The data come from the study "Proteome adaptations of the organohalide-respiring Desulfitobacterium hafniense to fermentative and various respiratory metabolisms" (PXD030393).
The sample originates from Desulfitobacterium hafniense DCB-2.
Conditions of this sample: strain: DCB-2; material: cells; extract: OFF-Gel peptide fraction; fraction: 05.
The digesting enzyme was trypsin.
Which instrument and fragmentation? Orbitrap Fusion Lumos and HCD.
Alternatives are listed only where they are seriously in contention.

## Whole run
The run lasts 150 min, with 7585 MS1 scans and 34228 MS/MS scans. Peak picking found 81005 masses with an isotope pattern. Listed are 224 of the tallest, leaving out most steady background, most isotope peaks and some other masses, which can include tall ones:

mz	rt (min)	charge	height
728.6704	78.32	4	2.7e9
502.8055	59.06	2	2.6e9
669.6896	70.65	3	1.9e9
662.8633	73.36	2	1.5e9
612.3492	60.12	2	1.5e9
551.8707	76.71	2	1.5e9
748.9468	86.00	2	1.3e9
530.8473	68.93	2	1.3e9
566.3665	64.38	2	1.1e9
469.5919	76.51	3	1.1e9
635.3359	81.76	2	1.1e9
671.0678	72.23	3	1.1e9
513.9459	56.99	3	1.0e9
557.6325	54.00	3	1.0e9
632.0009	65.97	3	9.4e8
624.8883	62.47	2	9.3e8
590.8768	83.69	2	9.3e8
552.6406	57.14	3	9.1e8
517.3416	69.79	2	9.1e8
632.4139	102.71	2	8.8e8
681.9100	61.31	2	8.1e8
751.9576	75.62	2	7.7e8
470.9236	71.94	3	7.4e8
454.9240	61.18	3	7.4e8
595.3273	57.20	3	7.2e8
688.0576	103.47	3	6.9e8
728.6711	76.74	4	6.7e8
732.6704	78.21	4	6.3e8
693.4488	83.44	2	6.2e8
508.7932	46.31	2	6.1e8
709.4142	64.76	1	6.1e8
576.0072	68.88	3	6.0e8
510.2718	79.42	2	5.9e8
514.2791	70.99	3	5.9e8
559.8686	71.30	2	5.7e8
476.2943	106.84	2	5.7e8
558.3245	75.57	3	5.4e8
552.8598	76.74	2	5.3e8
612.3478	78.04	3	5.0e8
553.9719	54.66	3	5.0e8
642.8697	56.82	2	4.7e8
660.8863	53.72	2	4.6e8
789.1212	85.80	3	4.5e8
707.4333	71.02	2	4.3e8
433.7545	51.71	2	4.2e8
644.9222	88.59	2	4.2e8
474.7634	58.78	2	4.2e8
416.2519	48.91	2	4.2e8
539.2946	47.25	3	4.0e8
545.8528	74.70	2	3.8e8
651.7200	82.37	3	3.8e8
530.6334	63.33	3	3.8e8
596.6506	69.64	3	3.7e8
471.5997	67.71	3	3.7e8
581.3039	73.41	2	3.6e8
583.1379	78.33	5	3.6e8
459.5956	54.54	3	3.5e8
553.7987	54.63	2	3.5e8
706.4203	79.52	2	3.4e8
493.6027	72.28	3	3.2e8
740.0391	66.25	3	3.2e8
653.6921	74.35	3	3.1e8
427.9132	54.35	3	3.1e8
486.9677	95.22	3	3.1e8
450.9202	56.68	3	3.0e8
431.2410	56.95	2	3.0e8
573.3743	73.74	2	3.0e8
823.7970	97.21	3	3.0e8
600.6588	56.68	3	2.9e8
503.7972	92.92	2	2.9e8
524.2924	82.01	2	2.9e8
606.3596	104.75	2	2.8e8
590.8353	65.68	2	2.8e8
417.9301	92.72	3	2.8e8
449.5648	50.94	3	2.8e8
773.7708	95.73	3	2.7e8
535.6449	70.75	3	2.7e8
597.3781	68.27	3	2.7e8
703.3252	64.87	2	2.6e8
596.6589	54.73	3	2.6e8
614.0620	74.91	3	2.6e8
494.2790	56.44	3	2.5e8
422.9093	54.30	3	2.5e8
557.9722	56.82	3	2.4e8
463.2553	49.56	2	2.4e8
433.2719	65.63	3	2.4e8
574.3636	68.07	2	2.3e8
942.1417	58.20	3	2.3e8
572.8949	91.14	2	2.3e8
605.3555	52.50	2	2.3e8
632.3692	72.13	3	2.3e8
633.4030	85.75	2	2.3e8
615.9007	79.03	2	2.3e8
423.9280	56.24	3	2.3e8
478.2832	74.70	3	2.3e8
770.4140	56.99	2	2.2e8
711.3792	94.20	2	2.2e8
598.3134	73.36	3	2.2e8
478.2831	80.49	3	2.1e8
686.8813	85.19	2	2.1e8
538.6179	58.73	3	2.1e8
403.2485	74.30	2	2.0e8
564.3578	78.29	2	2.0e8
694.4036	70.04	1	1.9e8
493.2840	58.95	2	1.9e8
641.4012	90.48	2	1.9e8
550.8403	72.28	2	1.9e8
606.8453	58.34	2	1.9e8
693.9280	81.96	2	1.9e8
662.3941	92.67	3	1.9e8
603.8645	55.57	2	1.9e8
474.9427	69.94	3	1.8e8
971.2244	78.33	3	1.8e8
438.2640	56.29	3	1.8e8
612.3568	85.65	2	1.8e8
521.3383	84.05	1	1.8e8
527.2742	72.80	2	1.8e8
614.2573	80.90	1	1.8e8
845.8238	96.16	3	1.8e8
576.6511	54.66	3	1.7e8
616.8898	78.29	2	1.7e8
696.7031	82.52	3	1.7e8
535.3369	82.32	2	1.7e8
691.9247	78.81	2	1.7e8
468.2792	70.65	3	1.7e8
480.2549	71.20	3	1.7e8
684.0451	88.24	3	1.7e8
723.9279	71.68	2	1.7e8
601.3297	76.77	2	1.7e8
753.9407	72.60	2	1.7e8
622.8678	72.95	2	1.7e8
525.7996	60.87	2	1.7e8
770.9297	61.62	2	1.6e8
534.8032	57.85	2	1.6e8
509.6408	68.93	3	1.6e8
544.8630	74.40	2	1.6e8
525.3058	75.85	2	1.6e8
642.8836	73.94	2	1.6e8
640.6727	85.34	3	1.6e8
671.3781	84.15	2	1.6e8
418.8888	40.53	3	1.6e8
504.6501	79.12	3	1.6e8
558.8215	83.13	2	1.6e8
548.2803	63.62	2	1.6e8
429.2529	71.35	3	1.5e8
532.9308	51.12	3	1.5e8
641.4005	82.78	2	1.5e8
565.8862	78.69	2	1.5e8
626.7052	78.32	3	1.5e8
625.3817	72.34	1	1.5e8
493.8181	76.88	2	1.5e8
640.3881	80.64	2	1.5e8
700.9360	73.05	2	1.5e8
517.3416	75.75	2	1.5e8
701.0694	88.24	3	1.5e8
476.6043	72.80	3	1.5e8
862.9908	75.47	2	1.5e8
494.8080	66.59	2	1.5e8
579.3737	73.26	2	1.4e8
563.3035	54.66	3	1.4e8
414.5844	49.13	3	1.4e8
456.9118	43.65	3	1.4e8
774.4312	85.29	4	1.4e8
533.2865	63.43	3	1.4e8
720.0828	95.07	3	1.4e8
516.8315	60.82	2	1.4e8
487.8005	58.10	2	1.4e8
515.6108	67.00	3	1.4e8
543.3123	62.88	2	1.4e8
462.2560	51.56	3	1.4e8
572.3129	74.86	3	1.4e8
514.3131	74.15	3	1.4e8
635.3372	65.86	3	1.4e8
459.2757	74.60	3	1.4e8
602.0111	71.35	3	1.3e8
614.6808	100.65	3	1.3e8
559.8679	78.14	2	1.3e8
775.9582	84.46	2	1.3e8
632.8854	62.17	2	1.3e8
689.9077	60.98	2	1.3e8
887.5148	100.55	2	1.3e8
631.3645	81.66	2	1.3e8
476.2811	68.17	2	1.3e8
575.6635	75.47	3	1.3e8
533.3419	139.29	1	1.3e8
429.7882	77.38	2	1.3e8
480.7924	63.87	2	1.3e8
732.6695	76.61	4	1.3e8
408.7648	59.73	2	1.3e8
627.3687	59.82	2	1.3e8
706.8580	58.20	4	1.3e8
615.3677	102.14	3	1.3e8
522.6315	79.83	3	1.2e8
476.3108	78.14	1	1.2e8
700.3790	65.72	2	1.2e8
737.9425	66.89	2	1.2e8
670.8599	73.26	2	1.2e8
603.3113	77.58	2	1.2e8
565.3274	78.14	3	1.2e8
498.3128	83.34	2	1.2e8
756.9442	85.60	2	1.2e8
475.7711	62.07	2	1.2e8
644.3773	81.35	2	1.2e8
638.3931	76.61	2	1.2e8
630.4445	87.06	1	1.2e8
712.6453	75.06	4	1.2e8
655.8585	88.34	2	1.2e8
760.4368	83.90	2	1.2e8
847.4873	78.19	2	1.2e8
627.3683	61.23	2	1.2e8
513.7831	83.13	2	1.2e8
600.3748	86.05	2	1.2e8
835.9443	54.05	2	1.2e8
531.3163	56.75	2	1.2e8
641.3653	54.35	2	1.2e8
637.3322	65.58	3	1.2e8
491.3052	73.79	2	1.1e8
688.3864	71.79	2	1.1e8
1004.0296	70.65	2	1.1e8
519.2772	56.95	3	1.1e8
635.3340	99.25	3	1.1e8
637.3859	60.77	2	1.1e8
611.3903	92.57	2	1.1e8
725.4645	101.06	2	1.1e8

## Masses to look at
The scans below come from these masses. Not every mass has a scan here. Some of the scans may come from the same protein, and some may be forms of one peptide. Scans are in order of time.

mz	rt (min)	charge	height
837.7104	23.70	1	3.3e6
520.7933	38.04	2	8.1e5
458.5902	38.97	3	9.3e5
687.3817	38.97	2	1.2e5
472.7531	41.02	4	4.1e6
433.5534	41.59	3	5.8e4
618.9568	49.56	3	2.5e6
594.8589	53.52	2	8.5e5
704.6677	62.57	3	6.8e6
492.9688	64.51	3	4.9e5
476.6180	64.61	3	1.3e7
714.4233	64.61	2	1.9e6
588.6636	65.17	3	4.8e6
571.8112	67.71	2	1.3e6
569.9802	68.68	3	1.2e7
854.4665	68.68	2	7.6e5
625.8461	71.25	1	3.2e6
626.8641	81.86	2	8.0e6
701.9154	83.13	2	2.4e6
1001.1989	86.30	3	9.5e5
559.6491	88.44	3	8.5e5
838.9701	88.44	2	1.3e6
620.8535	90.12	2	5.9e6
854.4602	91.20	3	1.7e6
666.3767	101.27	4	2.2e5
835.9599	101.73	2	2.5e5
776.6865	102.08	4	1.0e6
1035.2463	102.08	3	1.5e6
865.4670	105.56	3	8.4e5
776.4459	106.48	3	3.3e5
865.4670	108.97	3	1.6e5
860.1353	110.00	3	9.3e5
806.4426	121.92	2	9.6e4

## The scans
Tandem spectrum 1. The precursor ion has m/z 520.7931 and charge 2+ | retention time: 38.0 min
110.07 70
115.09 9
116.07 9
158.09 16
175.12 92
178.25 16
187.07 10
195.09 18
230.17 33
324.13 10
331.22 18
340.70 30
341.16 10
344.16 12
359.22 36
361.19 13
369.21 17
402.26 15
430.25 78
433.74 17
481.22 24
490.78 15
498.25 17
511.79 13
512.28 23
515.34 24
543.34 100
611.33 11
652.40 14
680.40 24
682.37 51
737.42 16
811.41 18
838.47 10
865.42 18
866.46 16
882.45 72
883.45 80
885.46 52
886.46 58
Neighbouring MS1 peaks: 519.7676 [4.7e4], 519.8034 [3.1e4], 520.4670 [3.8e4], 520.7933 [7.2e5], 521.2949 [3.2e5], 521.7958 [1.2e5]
Match: [TMT6plex]-EAIHGER (confident, 99%)
Peak identities: 175.12: y1 | 361.19: y3 | 498.25: y4 | 611.33: y5 | 682.37: y6 | 359.22: b1 | 430.25: b2 | 543.34: b3 | 680.40: b4 | 340.70: b4^2 | 737.42: b5 | 369.21: b5^2 | 866.46: b6 | 433.74: b6^2 | 158.09: y1-NH3 | 344.16: y3-NH3 | 481.22: y4-NH3 | 331.22: a1 | 402.26: a2 | 515.34: a3 | 652.40: a4 | 838.47: a6 | 511.79: prec-H2O^2 | 512.28: prec-NH3^2 | 187.07: int. GE | 195.09: int. HG | 324.13: int. HGE | 110.07: Imm-H | 230.17: tag ion

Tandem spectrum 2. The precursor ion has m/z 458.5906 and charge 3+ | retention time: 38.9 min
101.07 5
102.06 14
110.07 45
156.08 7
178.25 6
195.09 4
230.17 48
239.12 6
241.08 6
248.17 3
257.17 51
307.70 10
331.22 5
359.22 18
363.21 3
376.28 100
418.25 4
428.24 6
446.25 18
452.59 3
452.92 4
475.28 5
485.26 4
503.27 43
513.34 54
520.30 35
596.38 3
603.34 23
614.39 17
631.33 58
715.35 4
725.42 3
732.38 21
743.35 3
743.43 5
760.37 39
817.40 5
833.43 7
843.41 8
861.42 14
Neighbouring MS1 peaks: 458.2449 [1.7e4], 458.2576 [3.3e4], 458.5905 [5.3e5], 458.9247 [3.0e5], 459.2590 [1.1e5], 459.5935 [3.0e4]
Match: [TMT6plex]-ESGQETHK[TMT6plex] (confident, 99%)
Peak identities: 376.28: y1 | 513.34: y2 | 257.17: y2^2 | 614.39: y3 | 307.70: y3^2 | 743.43: y4 | 359.22: b1 | 446.25: b2 | 503.27: b3 | 631.33: b4 | 760.37: b5 | 861.42: b6 | 596.38: y3-H2O | 725.42: y4-H2O | 363.21: y4-H2O^2 | 428.24: b2-H2O | 485.26: b3-H2O | 743.35: b5-NH3 | 843.41: b6-H2O | 331.22: a1 | 418.25: a2 | 475.28: a3 | 603.34: a4 | 732.38: a5 | 833.43: a6 | 452.59: prec-H2O^3 | 452.92: prec-NH3^3 | 239.12: int. TH | 101.07: Imm-Q | 102.06: Imm-E | 110.07: Imm-H | 230.17: tag ion

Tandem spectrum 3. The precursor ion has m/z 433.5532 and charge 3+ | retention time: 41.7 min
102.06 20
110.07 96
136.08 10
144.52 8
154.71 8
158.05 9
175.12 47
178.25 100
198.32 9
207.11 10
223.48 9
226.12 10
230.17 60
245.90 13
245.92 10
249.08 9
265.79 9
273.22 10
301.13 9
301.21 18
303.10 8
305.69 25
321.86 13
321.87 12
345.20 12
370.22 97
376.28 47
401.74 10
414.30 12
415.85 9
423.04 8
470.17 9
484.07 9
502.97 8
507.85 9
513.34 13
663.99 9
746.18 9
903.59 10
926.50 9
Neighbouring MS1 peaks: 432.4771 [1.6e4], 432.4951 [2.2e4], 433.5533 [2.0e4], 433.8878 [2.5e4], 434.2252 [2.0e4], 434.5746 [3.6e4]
Match: not identified

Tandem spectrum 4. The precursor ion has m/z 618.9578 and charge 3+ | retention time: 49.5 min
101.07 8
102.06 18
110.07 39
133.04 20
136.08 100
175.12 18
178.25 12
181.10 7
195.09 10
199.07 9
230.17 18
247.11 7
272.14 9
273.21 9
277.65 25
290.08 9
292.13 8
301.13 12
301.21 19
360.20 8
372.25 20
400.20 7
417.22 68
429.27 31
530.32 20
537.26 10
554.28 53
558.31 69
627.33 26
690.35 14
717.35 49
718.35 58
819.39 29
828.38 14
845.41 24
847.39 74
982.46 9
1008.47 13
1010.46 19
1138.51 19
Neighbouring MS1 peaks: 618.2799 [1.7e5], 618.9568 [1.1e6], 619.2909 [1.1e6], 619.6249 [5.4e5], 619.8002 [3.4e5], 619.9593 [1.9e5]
Match: [TMT6plex]-AAGEC[Carbamidomethyl]EYQYHGANR (confident, 99%)
Peak identities: 175.12: y1 | 360.20: y3 | 417.22: y4 | 554.28: y5 | 277.65: y5^2 | 717.35: y6 | 845.41: y7 | 1008.47: y8 | 301.21: b1 | 372.25: b2 | 429.27: b3 | 558.31: b4 | 718.35: b5 | 847.39: b6 | 1010.46: b7 | 1138.51: b8 | 272.14: y2-NH3 | 400.20: y4-NH3 | 537.26: y5-NH3 | 828.38: y7-NH3 | 273.21: a1 | 530.32: a4 | 690.35: a5 | 819.39: a6 | 982.46: a7 | 195.09: int. HG | 290.08: int. EC[Carbamidomethyl] | 292.13: int. YQ | 301.13: int. YH | 101.07: Imm-Q | 102.06: Imm-E | 110.07: Imm-H | 133.04: Imm-C(cam) | 136.08: Imm-Y | 230.17: tag ion

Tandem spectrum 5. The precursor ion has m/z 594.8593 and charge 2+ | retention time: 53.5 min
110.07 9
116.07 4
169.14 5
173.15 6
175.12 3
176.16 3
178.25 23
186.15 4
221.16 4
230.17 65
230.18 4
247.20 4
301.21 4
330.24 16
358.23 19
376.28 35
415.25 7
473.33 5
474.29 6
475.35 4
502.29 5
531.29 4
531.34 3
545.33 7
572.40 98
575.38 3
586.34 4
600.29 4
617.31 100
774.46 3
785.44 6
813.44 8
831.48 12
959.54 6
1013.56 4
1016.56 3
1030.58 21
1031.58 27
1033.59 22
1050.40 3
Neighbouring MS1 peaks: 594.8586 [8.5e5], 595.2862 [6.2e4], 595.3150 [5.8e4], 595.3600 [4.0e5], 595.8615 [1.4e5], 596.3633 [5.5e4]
Match: [TMT6plex]-QGSDPVK[TMT6plex] (confident, 99%)
Peak identities: 376.28: y1 | 475.35: y2 | 572.40: y3 | 774.46: y5 | 831.48: y6 | 358.23: b1 | 415.25: b2 | 502.29: b3 | 617.31: b4 | 813.44: b6 | 600.29: b4-NH3 | 330.24: a1 | 474.29: a3 | 785.44: a6 | 586.34: prec-NH3^2 | 230.17: tag ion

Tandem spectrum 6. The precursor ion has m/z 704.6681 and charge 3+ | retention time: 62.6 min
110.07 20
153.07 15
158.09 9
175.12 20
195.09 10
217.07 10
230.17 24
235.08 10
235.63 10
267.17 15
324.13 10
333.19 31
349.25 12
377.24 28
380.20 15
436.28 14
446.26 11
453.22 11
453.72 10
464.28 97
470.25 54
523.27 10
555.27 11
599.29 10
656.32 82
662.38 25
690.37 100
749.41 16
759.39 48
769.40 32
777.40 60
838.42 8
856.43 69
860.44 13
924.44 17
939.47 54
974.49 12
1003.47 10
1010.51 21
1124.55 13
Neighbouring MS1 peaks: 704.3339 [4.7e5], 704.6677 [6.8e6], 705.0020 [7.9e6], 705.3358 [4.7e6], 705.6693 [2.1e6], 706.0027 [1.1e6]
Match: [TMT6plex]-FSPESM[Oxidation]NAM[Oxidation]SIGEHGTR (confident, 99%)
Peak identities: 175.12: y1 | 333.19: y3 | 470.25: y4 | 235.63: y4^2 | 599.29: y5 | 656.32: y6 | 769.40: y7 | 856.43: y8 | 1003.47: y9 | 377.24: b1 | 464.28: b2 | 690.37: b4 | 777.40: b5 | 924.44: b6 | 158.09: y1-NH3 | 453.22: y4-NH3 | 838.42: y8-H2O | 939.47: y9-CH4SO | 1010.51: y10-CH4SO | 1124.55: y11-CH4SO | 446.26: b2-H2O | 759.39: b5-H2O | 860.44: b6-CH4SO | 974.49: b7-CH4SO | 349.25: a1 | 436.28: a2 | 662.38: a4 | 749.41: a5 | 195.09: int. HG | 217.07: int. SM[Oxidation]-H2O | 235.08: int. SM[Oxidation] | 324.13: int. GEH | 110.07: Imm-H | 230.17: tag ion

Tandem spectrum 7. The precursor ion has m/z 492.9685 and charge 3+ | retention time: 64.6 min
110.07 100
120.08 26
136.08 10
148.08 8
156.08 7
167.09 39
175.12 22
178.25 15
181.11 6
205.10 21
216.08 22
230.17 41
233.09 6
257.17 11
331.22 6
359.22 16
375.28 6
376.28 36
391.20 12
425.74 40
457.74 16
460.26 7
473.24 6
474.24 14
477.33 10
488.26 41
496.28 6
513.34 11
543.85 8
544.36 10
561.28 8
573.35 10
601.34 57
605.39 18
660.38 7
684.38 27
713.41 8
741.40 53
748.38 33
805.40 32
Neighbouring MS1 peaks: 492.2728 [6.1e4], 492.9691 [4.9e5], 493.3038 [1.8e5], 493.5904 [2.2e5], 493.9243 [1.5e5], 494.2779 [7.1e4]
Match: unidentified

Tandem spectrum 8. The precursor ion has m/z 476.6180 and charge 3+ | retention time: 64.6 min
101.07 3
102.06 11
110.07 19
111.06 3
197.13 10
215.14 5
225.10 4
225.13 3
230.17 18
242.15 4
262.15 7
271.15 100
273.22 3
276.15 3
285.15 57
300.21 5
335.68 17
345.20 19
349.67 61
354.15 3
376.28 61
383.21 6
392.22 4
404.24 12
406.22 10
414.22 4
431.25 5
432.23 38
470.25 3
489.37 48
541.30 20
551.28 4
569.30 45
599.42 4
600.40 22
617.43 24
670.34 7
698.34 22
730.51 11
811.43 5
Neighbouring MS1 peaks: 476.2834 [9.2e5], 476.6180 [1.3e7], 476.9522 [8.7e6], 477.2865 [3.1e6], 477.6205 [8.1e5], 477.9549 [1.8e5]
Match: [TMT6plex]-DSHELQIK[TMT6plex] (confident, 99%)
Peak identities: 376.28: y1 | 489.37: y2 | 617.43: y3 | 730.51: y4 | 345.20: b1 | 432.23: b2 | 569.30: b3 | 285.15: b3^2 | 698.34: b4 | 349.67: b4^2 | 811.43: b5 | 406.22: b5^2 | 470.25: b6^2 | 599.42: y3-H2O | 600.40: y3-NH3 | 414.22: b2-H2O | 551.28: b3-H2O | 276.15: b3-H2O^2 | 404.24: a2 | 541.30: a3 | 670.34: a4 | 225.10: int. SH | 242.15: int. LQ | 354.15: int. SHE | 101.07: Imm-Q | 102.06: Imm-E | 110.07: Imm-H | 230.17: tag ion

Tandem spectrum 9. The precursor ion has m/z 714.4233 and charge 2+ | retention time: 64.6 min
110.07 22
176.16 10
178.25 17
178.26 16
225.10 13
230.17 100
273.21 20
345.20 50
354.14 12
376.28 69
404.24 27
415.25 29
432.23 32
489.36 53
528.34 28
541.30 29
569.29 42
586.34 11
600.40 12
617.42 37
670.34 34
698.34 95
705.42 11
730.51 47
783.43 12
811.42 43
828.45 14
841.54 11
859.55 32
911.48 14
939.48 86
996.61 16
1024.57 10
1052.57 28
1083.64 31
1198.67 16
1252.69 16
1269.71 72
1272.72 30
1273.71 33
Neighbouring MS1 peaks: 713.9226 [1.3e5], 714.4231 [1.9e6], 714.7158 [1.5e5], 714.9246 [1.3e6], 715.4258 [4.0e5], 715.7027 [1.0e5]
The same neutral mass as scan 8, in a different charge state and at about the same time. Recurring here: scan 8's b2, b3, b4, b5, y1, y2, y3 and y4.
Match: [TMT6plex]-DSHELQIK[TMT6plex] (confident, 99%)
Peak identities: 376.28: y1 | 489.36: y2 | 617.42: y3 | 730.51: y4 | 859.55: y5 | 996.61: y6 | 1083.64: y7 | 345.20: b1 | 432.23: b2 | 569.29: b3 | 698.34: b4 | 811.42: b5 | 939.48: b6 | 1052.57: b7 | 600.40: y3-NH3 | 841.54: y5-H2O | 404.24: a2 | 541.30: a3 | 670.34: a4 | 783.43: a5 | 911.48: a6 | 1024.57: a7 | 705.42: prec-H2O^2 | 225.10: int. SH | 354.14: int. SHE | 110.07: Imm-H | 230.17: tag ion

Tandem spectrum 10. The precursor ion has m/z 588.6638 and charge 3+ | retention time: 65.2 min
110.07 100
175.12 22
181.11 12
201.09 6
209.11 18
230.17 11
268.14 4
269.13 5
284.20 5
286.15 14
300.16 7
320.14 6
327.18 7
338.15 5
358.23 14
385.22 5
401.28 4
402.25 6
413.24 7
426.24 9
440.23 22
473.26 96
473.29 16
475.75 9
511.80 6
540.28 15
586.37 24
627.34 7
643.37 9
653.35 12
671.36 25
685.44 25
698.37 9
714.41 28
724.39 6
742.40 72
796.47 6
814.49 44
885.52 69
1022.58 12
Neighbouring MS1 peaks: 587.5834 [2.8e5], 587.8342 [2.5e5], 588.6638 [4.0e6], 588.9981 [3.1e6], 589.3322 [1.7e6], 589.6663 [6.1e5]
Match: [TMT6plex]-QDPTAHAEVLAVQR (confident, 99%)
Peak identities: 175.12: y1 | 402.25: y3 | 473.29: y4 | 586.37: y5 | 685.44: y6 | 814.49: y7 | 885.52: y8 | 1022.58: y9 | 511.80: y9^2 | 358.23: b1 | 473.26: b2 | 671.36: b4 | 742.40: b5 | 440.23: b6^2 | 475.75: b7^2 | 540.28: b8^2 | 286.15: y2-NH3 | 385.22: y3-NH3 | 796.47: y7-H2O | 653.35: b4-H2O | 724.39: b5-H2O | 643.37: a4 | 714.41: a5 | 181.11: int. AH-CO | 201.09: int. AE | 209.11: int. AH | 284.20: int. VLA | 300.16: int. AEV | 320.14: int. HAE-H2O | 338.15: int. HAE | 413.24: int. AEVL | 110.07: Imm-H | 230.17: tag ion

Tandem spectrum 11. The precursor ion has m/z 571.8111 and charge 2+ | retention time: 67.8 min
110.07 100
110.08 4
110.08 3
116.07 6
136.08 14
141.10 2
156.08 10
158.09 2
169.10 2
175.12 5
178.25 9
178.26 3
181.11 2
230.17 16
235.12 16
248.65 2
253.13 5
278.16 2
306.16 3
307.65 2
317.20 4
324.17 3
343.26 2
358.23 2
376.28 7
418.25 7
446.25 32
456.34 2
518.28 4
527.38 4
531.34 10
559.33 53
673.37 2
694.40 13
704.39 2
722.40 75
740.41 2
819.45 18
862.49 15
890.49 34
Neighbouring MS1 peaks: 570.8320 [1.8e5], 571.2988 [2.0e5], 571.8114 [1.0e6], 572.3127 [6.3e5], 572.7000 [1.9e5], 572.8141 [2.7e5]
Match: [TMT6plex]-SELYPAHP (confident, 99%)
Peak identities: 116.07: y1 | 253.13: y2 | 324.17: y3 | 317.20: b1 | 446.25: b2 | 559.33: b3 | 722.40: b4 | 819.45: b5 | 890.49: b6 | 235.12: y2-H2O | 306.16: y3-H2O | 704.39: b4-H2O | 418.25: a2 | 531.34: a3 | 694.40: a4 | 862.49: a6 | 141.10: int. PA-CO | 169.10: int. PA | 110.07: Imm-H | 136.08: Imm-Y | 230.17: tag ion

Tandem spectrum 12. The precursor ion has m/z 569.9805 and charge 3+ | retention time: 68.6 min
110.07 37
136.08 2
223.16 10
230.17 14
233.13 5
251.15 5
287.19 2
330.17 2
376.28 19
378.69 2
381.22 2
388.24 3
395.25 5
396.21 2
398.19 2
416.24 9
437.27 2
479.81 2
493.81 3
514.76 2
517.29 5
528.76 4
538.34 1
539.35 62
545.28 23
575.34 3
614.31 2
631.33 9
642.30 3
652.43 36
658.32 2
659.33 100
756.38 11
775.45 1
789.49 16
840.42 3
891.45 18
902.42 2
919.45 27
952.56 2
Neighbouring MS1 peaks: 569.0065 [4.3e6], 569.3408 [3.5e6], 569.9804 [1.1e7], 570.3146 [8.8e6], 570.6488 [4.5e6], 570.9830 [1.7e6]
Match: [TMT6plex]-GEENPYHIYK[TMT6plex] (confident, 99%)
Peak identities: 376.28: y1 | 539.35: y2 | 652.43: y3 | 789.49: y4 | 395.25: y4^2 | 952.56: y5 | 287.19: b1 | 416.24: b2 | 545.28: b3 | 659.33: b4 | 756.38: b5 | 919.45: b6 | 528.76: b7^2 | 642.30: b4-NH3 | 902.42: b6-NH3 | 658.32: b9-NH3^2 | 388.24: a2 | 517.29: a3 | 631.33: a4 | 891.45: a6 | 223.16: int. HI-CO | 251.15: int. HI | 398.19: int. PYH | 110.07: Imm-H | 136.08: Imm-Y | 230.17: tag ion

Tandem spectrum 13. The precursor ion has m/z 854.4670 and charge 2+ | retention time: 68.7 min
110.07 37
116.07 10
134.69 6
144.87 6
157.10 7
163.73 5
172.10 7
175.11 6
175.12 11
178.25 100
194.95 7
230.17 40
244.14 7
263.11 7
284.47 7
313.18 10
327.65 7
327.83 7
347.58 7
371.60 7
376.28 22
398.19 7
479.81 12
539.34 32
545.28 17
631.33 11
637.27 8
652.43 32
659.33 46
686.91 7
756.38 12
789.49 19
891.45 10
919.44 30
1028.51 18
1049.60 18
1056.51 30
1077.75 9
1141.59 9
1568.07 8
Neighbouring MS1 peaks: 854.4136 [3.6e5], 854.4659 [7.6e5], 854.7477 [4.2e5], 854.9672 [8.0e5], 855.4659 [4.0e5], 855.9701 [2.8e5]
Same neutral mass as scan 12, at another charge and at about the same time. Shared peaks include that scan's b3, b4, b5, b6, y1, y2, y3 and y4.
Match: [TMT6plex]-GEENPYHIYK[TMT6plex] (confident, 99%)
Peak identities: 376.28: y1 | 539.34: y2 | 652.43: y3 | 789.49: y4 | 1049.60: y6 | 545.28: b3 | 659.33: b4 | 756.38: b5 | 919.44: b6 | 1056.51: b7 | 631.33: a4 | 891.45: a6 | 1028.51: a7 | 398.19: int. PYH | 110.07: Imm-H | 230.17: tag ion

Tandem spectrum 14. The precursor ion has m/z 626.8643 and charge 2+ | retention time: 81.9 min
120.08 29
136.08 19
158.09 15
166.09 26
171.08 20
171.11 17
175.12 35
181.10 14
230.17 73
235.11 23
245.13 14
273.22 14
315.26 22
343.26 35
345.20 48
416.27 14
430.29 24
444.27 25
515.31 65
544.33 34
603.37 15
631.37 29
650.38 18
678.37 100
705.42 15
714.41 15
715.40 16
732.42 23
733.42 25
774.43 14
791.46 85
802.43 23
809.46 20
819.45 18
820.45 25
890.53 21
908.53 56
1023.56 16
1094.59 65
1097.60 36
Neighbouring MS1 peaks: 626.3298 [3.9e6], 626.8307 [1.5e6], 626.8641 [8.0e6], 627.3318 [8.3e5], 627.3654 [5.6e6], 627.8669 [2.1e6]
Match: [TMT6plex]-DVAYLVTSR (confident, 99%)
Peak identities: 175.12: y1 | 809.46: y7 | 908.53: y8 | 345.20: b1 | 444.27: b2 | 515.31: b3 | 678.37: b4 | 791.46: b5 | 890.53: b6 | 158.09: y1-NH3 | 245.13: y2-NH3 | 416.27: a2 | 650.38: a4 | 171.11: int. VA | 235.11: int. AY | 136.08: Imm-Y | 230.17: tag ion

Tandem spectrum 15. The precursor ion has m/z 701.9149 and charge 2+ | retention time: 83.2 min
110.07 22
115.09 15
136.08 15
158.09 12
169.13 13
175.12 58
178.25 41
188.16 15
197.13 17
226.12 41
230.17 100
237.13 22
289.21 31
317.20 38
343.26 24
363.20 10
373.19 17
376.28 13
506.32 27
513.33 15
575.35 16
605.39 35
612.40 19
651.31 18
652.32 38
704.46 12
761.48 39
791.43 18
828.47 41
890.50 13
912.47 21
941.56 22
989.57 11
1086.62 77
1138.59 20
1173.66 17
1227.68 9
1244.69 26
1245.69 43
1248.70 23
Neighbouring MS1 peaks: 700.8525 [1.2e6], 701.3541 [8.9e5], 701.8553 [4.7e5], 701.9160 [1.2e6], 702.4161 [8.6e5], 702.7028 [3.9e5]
Match: [TMT6plex]-SPVVSELVTSR (confident, 99%)
Peak identities: 175.12: y1 | 363.20: y3 | 575.35: y5 | 791.43: y7 | 890.50: y8 | 989.57: y9 | 1086.62: y10 | 317.20: b1 | 513.33: b3 | 612.40: b4 | 828.47: b6 | 941.56: b7 | 158.09: y1-NH3 | 289.21: a1 | 230.17: tag ion

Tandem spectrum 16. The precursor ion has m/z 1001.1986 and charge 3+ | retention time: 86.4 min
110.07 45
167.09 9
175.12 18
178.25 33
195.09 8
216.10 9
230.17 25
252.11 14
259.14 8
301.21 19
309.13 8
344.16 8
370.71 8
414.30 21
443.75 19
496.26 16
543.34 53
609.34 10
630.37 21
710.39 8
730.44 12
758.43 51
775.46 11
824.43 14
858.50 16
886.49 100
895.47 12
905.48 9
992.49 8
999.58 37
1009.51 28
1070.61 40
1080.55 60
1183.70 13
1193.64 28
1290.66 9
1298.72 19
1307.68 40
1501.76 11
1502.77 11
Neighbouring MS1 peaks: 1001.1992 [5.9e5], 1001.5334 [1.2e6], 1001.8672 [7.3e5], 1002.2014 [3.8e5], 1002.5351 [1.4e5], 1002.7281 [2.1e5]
Match: [TMT6plex]-ALESQQIALDTTGHNIANANTIGYTR (confident, 99%)
Peak identities: 175.12: y1 | 496.26: y4 | 609.34: y5 | 710.39: y6 | 824.43: y7 | 895.47: y8 | 1009.51: y9 | 1080.55: y10 | 1193.64: y11 | 1307.68: y12 | 1501.76: y14 | 301.21: b1 | 414.30: b2 | 543.34: b3 | 630.37: b4 | 758.43: b5 | 886.49: b6 | 999.58: b7 | 1070.61: b8 | 1183.70: b9 | 1298.72: b10 | 259.14: y2-NH3 | 992.49: y9-NH3 | 1290.66: y12-NH3 | 730.44: a5 | 858.50: a6 | 167.09: int. GH-CO | 195.09: int. GH | 216.10: int. SQ | 252.11: int. HN | 309.13: int. GHN | 344.16: int. SQQ | 110.07: Imm-H | 230.17: tag ion | 1502.77: y14 M+1

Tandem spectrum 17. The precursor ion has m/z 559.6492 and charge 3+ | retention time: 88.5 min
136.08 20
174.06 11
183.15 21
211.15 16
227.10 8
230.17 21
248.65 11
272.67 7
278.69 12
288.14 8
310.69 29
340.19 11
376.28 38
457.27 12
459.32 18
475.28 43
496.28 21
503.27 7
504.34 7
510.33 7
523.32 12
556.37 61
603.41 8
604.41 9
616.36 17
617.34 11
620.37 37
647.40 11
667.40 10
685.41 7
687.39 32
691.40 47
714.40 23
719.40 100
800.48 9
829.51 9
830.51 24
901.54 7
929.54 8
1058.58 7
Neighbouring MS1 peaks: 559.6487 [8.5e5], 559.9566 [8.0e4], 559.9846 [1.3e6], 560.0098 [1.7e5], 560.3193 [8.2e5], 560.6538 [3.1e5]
Match: [TMT6plex]-GDTLAIYPSGLNAR (probable, 90%)
Peak identities: 617.34: y6 | 714.40: y7 | 503.27: b3 | 616.36: b4 | 687.39: b5 | 800.48: b6 | 475.28: a3 | 136.08: Imm-Y | 230.17: tag ion
Looks chimeric with: [TMT6plex]-TGSPFPLEPM[Oxidation]K[TMT6plex] [z=3] - 376.28: y1 | 523.32: y2 | 620.37: y3 | 719.40: b5 | 929.54: b7 | 1058.58: b8

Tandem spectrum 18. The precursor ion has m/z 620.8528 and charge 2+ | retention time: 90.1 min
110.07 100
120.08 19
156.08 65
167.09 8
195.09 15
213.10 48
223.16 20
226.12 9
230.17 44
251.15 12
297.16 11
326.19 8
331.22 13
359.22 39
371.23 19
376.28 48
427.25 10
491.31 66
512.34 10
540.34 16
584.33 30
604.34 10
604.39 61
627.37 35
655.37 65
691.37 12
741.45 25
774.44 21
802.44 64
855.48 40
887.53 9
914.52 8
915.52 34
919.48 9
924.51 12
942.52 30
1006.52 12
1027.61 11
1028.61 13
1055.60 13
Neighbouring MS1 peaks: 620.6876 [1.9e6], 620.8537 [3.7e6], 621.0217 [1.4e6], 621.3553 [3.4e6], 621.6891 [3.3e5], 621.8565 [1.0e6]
Match: [TMT6plex]-EPQAFLLGH (confident, 99%)
Peak identities: 156.08: y1 | 213.10: y2 | 326.19: y3 | 359.22: b1 | 584.33: b3 | 655.37: b4 | 802.44: b5 | 915.52: b6 | 1028.61: b7 | 195.09: y2-H2O | 331.22: a1 | 627.37: a4 | 774.44: a5 | 887.53: a6 | 226.12: int. PQ | 297.16: int. PQA | 110.07: Imm-H | 120.08: Imm-F | 230.17: tag ion

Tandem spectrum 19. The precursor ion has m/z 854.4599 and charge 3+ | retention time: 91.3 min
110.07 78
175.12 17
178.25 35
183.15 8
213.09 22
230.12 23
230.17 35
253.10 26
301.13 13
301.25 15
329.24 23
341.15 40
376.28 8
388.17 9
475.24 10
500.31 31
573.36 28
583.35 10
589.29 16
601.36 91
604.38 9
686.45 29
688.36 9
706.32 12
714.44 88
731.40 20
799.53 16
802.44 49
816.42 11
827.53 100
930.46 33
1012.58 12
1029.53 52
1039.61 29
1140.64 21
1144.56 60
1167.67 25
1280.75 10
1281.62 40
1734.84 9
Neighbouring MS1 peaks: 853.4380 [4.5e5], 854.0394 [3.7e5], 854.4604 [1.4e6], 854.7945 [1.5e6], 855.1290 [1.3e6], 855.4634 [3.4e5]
Match: [TMT6plex]-VGNTLLPDQIHDVNQVNWNR (confident, 99%)
Peak identities: 175.12: y1 | 475.24: y3 | 589.29: y4 | 688.36: y5 | 816.42: y6 | 930.46: y7 | 1029.53: y8 | 1144.56: y9 | 1281.62: y10 | 1734.84: y14 | 329.24: b1 | 500.31: b3 | 601.36: b4 | 714.44: b5 | 827.53: b6 | 1039.61: b8 | 1167.67: b9 | 1280.75: b10 | 583.35: b4-H2O | 301.25: a1 | 573.36: a4 | 686.45: a5 | 799.53: a6 | 213.09: int. PD | 253.10: int. HD | 301.13: int. NW | 341.15: int. PDQ | 706.32: int. PDQIHD | 110.07: Imm-H | 230.17: tag ion

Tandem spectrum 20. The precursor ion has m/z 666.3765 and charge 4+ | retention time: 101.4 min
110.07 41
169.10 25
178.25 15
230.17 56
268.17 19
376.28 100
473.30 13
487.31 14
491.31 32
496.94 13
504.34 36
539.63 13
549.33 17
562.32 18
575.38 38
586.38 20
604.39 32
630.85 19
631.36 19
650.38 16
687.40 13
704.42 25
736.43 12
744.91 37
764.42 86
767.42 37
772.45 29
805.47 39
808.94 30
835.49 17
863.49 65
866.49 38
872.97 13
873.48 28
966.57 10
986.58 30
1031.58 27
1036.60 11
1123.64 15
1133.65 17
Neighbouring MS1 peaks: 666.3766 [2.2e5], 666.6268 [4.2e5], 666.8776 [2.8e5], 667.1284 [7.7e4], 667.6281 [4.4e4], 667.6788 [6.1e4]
Match: [TMT6plex]-AATLADTLHHIDQQITEAQK[TMT6plex] (confident, 99%)
Peak identities: 376.28: y1 | 504.34: y2 | 575.38: y3 | 704.42: y4 | 805.47: y5 | 764.42: y18^3 | 473.30: b3 | 586.38: b4 | 772.45: b6 | 986.58: b8 | 1123.64: b9 | 562.32: b9^2 | 630.85: b10^2 | 687.40: b11^2 | 744.91: b12^2 | 496.94: b12^3 | 808.94: b13^2 | 539.63: b13^3 | 872.97: b14^2 | 487.31: y2-NH3 | 110.07: Imm-H | 230.17: tag ion | 631.36: b10^2 M+1

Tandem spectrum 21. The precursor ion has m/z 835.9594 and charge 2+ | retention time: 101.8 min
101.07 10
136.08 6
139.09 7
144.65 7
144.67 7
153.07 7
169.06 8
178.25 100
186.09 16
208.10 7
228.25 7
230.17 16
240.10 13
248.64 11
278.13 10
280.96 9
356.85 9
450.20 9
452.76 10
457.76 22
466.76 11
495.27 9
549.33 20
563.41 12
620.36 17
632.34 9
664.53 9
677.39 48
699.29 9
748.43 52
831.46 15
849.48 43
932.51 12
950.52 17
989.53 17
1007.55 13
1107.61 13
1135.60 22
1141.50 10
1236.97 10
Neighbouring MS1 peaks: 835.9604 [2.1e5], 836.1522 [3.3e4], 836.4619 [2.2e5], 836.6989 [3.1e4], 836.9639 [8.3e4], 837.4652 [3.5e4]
Match: [TMT6plex]-TAFAGATTGQQLLY (confident, 99%)
Peak identities: 549.33: b3 | 620.36: b4 | 677.39: b5 | 748.43: b6 | 849.48: b7 | 950.52: b8 | 1007.55: b9 | 1135.60: b10 | 831.46: b7-H2O | 932.51: b8-H2O | 989.53: b9-H2O | 1107.61: a10 | 186.09: int. GQ | 101.07: Imm-Q | 136.08: Imm-Y | 230.17: tag ion

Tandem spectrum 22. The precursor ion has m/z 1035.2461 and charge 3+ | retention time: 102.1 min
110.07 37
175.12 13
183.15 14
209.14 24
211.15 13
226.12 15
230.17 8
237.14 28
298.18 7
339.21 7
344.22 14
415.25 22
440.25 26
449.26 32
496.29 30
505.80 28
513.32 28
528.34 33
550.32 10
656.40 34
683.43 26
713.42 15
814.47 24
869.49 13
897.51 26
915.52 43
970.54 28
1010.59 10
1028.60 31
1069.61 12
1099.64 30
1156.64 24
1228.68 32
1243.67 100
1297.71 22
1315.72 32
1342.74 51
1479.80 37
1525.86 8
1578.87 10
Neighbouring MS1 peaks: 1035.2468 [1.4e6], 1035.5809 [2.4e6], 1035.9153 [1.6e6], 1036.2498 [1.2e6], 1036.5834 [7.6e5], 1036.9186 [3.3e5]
Match: [TMT6plex]-NALQGTTLAESPIVHVSSVTGEGIPQLR (confident, 99%)
Peak identities: 175.12: y1 | 513.32: y4 | 683.43: y6 | 869.49: y8 | 970.54: y9 | 1069.61: y10 | 1156.64: y11 | 1243.67: y12 | 1342.74: y13 | 1479.80: y14 | 1578.87: y15 | 344.22: b1 | 415.25: b2 | 528.34: b3 | 656.40: b4 | 713.42: b5 | 814.47: b6 | 915.52: b7 | 1028.60: b8 | 1099.64: b9 | 1228.68: b10 | 1315.72: b11 | 1525.86: b13 | 496.29: y4-NH3 | 897.51: b7-H2O | 1010.59: b8-H2O | 1297.71: b11-H2O | 183.15: int. PI-CO | 209.14: int. VH-CO | 211.15: int. PI | 226.12: int. PQ | 237.14: int. VH | 298.18: int. SPI | 339.21: int. IPQ | 110.07: Imm-H | 230.17: tag ion

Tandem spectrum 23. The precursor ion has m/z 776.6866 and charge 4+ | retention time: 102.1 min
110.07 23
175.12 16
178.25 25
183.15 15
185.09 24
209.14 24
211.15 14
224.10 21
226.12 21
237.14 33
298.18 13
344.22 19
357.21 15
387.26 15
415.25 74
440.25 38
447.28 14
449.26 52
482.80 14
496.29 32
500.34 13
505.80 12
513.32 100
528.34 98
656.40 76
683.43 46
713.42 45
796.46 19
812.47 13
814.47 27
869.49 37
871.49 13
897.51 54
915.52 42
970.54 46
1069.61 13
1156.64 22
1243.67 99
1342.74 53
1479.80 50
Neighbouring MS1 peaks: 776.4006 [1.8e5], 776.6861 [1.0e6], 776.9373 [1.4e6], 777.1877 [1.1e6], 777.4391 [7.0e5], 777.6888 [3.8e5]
The same neutral mass as scan 22, at another charge and at about the same time. Recurring here: scan 22's y6, y8, y9, y10, y11, y12, y13 and y14.
Match: [TMT6plex]-NALQGTTLAESPIVHVSSVTGEGIPQLR (confident, 99%)
Peak identities: 175.12: y1 | 513.32: y4 | 683.43: y6 | 812.47: y7 | 869.49: y8 | 970.54: y9 | 1069.61: y10 | 1156.64: y11 | 1243.67: y12 | 1342.74: y13 | 1479.80: y14 | 344.22: b1 | 415.25: b2 | 528.34: b3 | 656.40: b4 | 713.42: b5 | 814.47: b6 | 915.52: b7 | 496.29: y4-NH3 | 796.46: b6-H2O | 897.51: b7-H2O | 387.26: a2 | 500.34: a3 | 183.15: int. PI-CO | 185.09: int. SP | 209.14: int. VH-CO | 211.15: int. PI | 226.12: int. PQ | 237.14: int. VH | 298.18: int. SPI | 447.28: int. PIVH | 110.07: Imm-H

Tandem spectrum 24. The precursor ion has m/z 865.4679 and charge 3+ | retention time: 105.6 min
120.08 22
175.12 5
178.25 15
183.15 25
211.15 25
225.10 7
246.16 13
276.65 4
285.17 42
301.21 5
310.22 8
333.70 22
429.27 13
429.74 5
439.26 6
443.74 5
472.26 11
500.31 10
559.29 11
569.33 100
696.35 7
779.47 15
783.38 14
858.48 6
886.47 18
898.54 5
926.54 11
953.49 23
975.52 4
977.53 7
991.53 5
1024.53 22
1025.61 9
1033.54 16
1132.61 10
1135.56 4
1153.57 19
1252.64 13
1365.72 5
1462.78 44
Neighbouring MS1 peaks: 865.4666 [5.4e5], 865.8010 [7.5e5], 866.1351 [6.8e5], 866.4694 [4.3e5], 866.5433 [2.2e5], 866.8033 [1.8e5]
Match: [TMT6plex]-AQAC[Carbamidomethyl]P[Oxidation]LFVPLVEAGLSHSPEAR (likely, 75%)
Peak identities: 175.12: y1 | 246.16: y2 | 472.26: y4 | 559.29: y5 | 696.35: y6 | 783.38: y7 | 953.49: y9 | 1024.53: y10 | 1153.57: y11 | 1252.64: y12 | 1365.72: y13 | 1462.78: y14 | 301.21: b1 | 429.27: b2 | 500.31: b3 | 886.47: b6 | 1033.54: b7 | 1132.61: b8 | 1135.56: y11-H2O | 858.48: a6 | 183.15: int. PL-CO | 211.15: int. PL | 225.10: int. SH | 310.22: int. VPL | 439.26: int. PLVE | 120.08: Imm-F

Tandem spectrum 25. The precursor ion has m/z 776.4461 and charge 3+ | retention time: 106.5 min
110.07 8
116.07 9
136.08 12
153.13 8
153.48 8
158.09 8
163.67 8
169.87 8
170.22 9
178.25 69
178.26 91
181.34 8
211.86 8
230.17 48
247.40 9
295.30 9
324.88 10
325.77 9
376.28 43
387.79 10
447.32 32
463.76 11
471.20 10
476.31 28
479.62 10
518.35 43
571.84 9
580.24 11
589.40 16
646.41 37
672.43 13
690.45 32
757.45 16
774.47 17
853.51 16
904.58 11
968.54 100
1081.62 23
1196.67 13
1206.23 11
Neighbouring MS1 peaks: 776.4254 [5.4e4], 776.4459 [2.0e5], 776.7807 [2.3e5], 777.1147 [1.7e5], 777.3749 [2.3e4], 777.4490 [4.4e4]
Match: [TMT6plex]-VFLTYDLNTGSIQQAAK[TMT6plex] (confident, 99%)
Peak identities: 376.28: y1 | 447.32: y2 | 518.35: y3 | 646.41: y4 | 774.47: y5 | 476.31: b2 | 589.40: b3 | 690.45: b4 | 853.51: b5 | 968.54: b6 | 1081.62: b7 | 757.45: y5-NH3 | 672.43: b4-H2O | 136.08: Imm-Y | 230.17: tag ion

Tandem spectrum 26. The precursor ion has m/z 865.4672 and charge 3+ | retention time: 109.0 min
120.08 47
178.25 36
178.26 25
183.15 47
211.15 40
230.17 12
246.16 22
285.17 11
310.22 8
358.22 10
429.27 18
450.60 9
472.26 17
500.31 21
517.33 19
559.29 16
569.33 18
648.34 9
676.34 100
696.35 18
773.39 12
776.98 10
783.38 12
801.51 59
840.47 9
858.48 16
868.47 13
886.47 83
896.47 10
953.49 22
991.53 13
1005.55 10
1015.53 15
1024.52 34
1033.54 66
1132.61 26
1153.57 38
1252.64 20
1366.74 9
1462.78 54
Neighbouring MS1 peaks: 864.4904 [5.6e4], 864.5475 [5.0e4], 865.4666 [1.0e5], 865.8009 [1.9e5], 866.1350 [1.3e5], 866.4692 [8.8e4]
Match: [TMT6plex]-AQAC[Carbamidomethyl]P[Oxidation]LFVPLVEAGLSHSPEAR (likely, 70%)
Peak identities: 246.16: y2 | 472.26: y4 | 559.29: y5 | 696.35: y6 | 783.38: y7 | 896.47: y8 | 953.49: y9 | 1024.52: y10 | 1153.57: y11 | 1252.64: y12 | 1462.78: y14 | 429.27: b2 | 500.31: b3 | 773.39: b5 | 886.47: b6 | 1033.54: b7 | 1132.61: b8 | 868.47: b6-H2O | 1015.53: b7-H2O | 858.48: a6 | 1005.55: a7 | 183.15: int. PL-CO | 211.15: int. PL | 310.22: int. VPL | 120.08: Imm-F | 230.17: tag ion

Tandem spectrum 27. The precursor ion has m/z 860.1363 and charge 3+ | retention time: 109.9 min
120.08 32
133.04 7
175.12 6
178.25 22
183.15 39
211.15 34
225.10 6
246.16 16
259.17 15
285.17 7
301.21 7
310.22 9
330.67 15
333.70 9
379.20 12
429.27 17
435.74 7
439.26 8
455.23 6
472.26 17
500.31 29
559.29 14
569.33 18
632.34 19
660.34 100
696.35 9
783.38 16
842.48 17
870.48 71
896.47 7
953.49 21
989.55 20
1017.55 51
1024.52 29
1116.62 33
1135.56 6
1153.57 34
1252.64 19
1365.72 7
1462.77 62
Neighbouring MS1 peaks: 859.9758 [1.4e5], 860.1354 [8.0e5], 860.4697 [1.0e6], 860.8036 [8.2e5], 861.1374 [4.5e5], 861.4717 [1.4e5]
Match: [TMT6plex]-AQAC[Carbamidomethyl]PLFVPLVEAGLSHSPEAR (confident, 99%)
Peak identities: 175.12: y1 | 246.16: y2 | 472.26: y4 | 559.29: y5 | 696.35: y6 | 783.38: y7 | 896.47: y8 | 953.49: y9 | 1024.52: y10 | 1153.57: y11 | 1252.64: y12 | 1365.72: y13 | 1462.77: y14 | 301.21: b1 | 429.27: b2 | 500.31: b3 | 660.34: b4 | 870.48: b6 | 1017.55: b7 | 1116.62: b8 | 455.23: y4-NH3 | 1135.56: y11-H2O | 632.34: a4 | 842.48: a6 | 989.55: a7 | 183.15: int. PL-CO | 211.15: int. PL | 225.10: int. SH | 310.22: int. VPL | 439.26: int. PLVE | 120.08: Imm-F | 133.04: Imm-C(cam)

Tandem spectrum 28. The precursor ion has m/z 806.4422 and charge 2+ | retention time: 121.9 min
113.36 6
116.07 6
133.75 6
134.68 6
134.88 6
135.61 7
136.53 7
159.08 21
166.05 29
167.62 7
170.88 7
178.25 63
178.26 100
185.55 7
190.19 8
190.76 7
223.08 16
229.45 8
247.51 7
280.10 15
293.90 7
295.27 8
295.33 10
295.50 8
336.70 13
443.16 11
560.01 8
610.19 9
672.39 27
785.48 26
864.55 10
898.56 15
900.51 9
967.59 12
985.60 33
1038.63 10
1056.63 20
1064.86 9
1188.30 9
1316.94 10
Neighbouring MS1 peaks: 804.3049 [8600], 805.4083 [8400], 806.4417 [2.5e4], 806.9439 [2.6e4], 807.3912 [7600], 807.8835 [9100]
Match: [TMT6plex]-LGANSLLSAIYGGM[Oxidation] (confident, 99%)
Peak identities: 166.05: y1 | 223.08: y2 | 280.10: y3 | 443.16: y4 | 672.39: b5 | 785.48: b6 | 898.56: b7 | 985.60: b8 | 1056.63: b9 | 159.08: y2-CH4SO | 967.59: b8-H2O | 1038.63: b9-H2O

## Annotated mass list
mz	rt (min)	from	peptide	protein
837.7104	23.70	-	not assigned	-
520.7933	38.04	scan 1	[TMT6plex]-EAIHGER	rnmV
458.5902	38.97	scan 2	[TMT6plex]-ESGQETHK[TMT6plex]	murI
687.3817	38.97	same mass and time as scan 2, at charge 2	[TMT6plex]-ESGQETHK[TMT6plex]	murI
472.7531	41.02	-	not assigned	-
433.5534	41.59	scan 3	not assigned	-
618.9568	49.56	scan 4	[TMT6plex]-AAGEC[Carbamidomethyl]EYQYHGANR	succinate dehydrogenase (B8FW22)
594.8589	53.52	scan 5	[TMT6plex]-QGSDPVK[TMT6plex]	Dak phosphatase (B8FS65)
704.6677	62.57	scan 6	[TMT6plex]-FSPESM[Oxidation]NAM[Oxidation]SIGEHGTR	Selenocysteine-specific elongation factor (B8FUK1)
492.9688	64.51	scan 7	not assigned	-
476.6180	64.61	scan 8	[TMT6plex]-DSHELQIK[TMT6plex]	succinate dehydrogenase (B8FW22)
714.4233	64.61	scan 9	[TMT6plex]-DSHELQIK[TMT6plex]	succinate dehydrogenase (B8FW22)
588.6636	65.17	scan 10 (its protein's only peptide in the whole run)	[TMT6plex]-QDPTAHAEVLAVQR	tadA (rests on one peptide)
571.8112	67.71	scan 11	[TMT6plex]-SELYPAHP	rnmV
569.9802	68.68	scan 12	[TMT6plex]-GEENPYHIYK[TMT6plex]	succinate dehydrogenase (B8FW22)
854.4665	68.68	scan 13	[TMT6plex]-GEENPYHIYK[TMT6plex]	succinate dehydrogenase (B8FW22)
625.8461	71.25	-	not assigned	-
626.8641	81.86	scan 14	[TMT6plex]-DVAYLVTSR	Electron transfer flavoprotein alpha/beta-subunit (B8FXG5)
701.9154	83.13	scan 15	[TMT6plex]-SPVVSELVTSR	Methyl-accepting chemotaxis sensory transducer (B8G098)
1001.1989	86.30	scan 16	[TMT6plex]-ALESQQIALDTTGHNIANANTIGYTR	flgK
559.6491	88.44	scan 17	[TMT6plex]-GDTLAIYPSGLNAR	Selenocysteine-specific elongation factor (B8FUK1)
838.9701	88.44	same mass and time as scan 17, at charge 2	[TMT6plex]-GDTLAIYPSGLNAR	Selenocysteine-specific elongation factor (B8FUK1)
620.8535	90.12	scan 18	[TMT6plex]-EPQAFLLGH	Electron transfer flavoprotein alpha/beta-subunit (B8FXG5)
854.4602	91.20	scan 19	[TMT6plex]-VGNTLLPDQIHDVNQVNWNR	murI
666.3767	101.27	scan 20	[TMT6plex]-AATLADTLHHIDQQITEAQK[TMT6plex]	flgK
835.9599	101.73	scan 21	[TMT6plex]-TAFAGATTGQQLLY	succinate dehydrogenase (B8FW22)
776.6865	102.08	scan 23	[TMT6plex]-NALQGTTLAESPIVHVSSVTGEGIPQLR	Selenocysteine-specific elongation factor (B8FUK1)
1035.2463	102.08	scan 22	[TMT6plex]-NALQGTTLAESPIVHVSSVTGEGIPQLR	Selenocysteine-specific elongation factor (B8FUK1)
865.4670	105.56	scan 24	[TMT6plex]-AQAC[Carbamidomethyl]P[Oxidation]LFVPLVEAGLSHSPEAR (uncertain)	murI, if the peptide is right
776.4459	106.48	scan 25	[TMT6plex]-VFLTYDLNTGSIQQAAK[TMT6plex]	Selenocysteine-specific elongation factor (B8FUK1)
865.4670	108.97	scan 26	[TMT6plex]-AQAC[Carbamidomethyl]P[Oxidation]LFVPLVEAGLSHSPEAR (uncertain)	murI, if the peptide is right
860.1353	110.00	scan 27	[TMT6plex]-AQAC[Carbamidomethyl]PLFVPLVEAGLSHSPEAR	murI
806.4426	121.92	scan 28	[TMT6plex]-LGANSLLSAIYGGM[Oxidation]	succinate dehydrogenase (B8FW22)

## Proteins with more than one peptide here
- Scans 1 and 11: 2 peptides of Ribonuclease M5 (rnmV, B8FY37). These scans cover residues 191-205 of its 205 residues.
- Scans 2, 19 and 27: 3 peptides of Glutamate racemase (murI, B8FVK7). These scans cover residues 164-185, 250-257 and 276-295 of its 295 residues. Scans 24 and 26 may belong here too.
- Scans 4, 8, 9, 12, 13, 21 and 28: 5 peptides of succinate dehydrogenase (Dhaf_0744, B8FW22). These scans cover residues 122-135, 314-321, 370-397 and 441-450 of its 578 residues.
- Scans 6, 17, 22, 23 and 25: 4 peptides of Selenocysteine-specific elongation factor (Dhaf_4266, B8FUK1). These scans cover residues 134-161, 209-222, 363-379 and 523-539 of its 634 residues.
- Scans 14 and 18: 2 peptides of Electron transfer flavoprotein alpha/beta-subunit (Dhaf_2861, B8FXG5). These scans cover residues 90-98 and 194-202 of its 329 residues.
- Scans 16 and 20: 2 peptides of Flagellar hook-associated protein 1 (flgK, B8FTW0). These scans cover residues 14-39 and 145-164 of its 583 residues.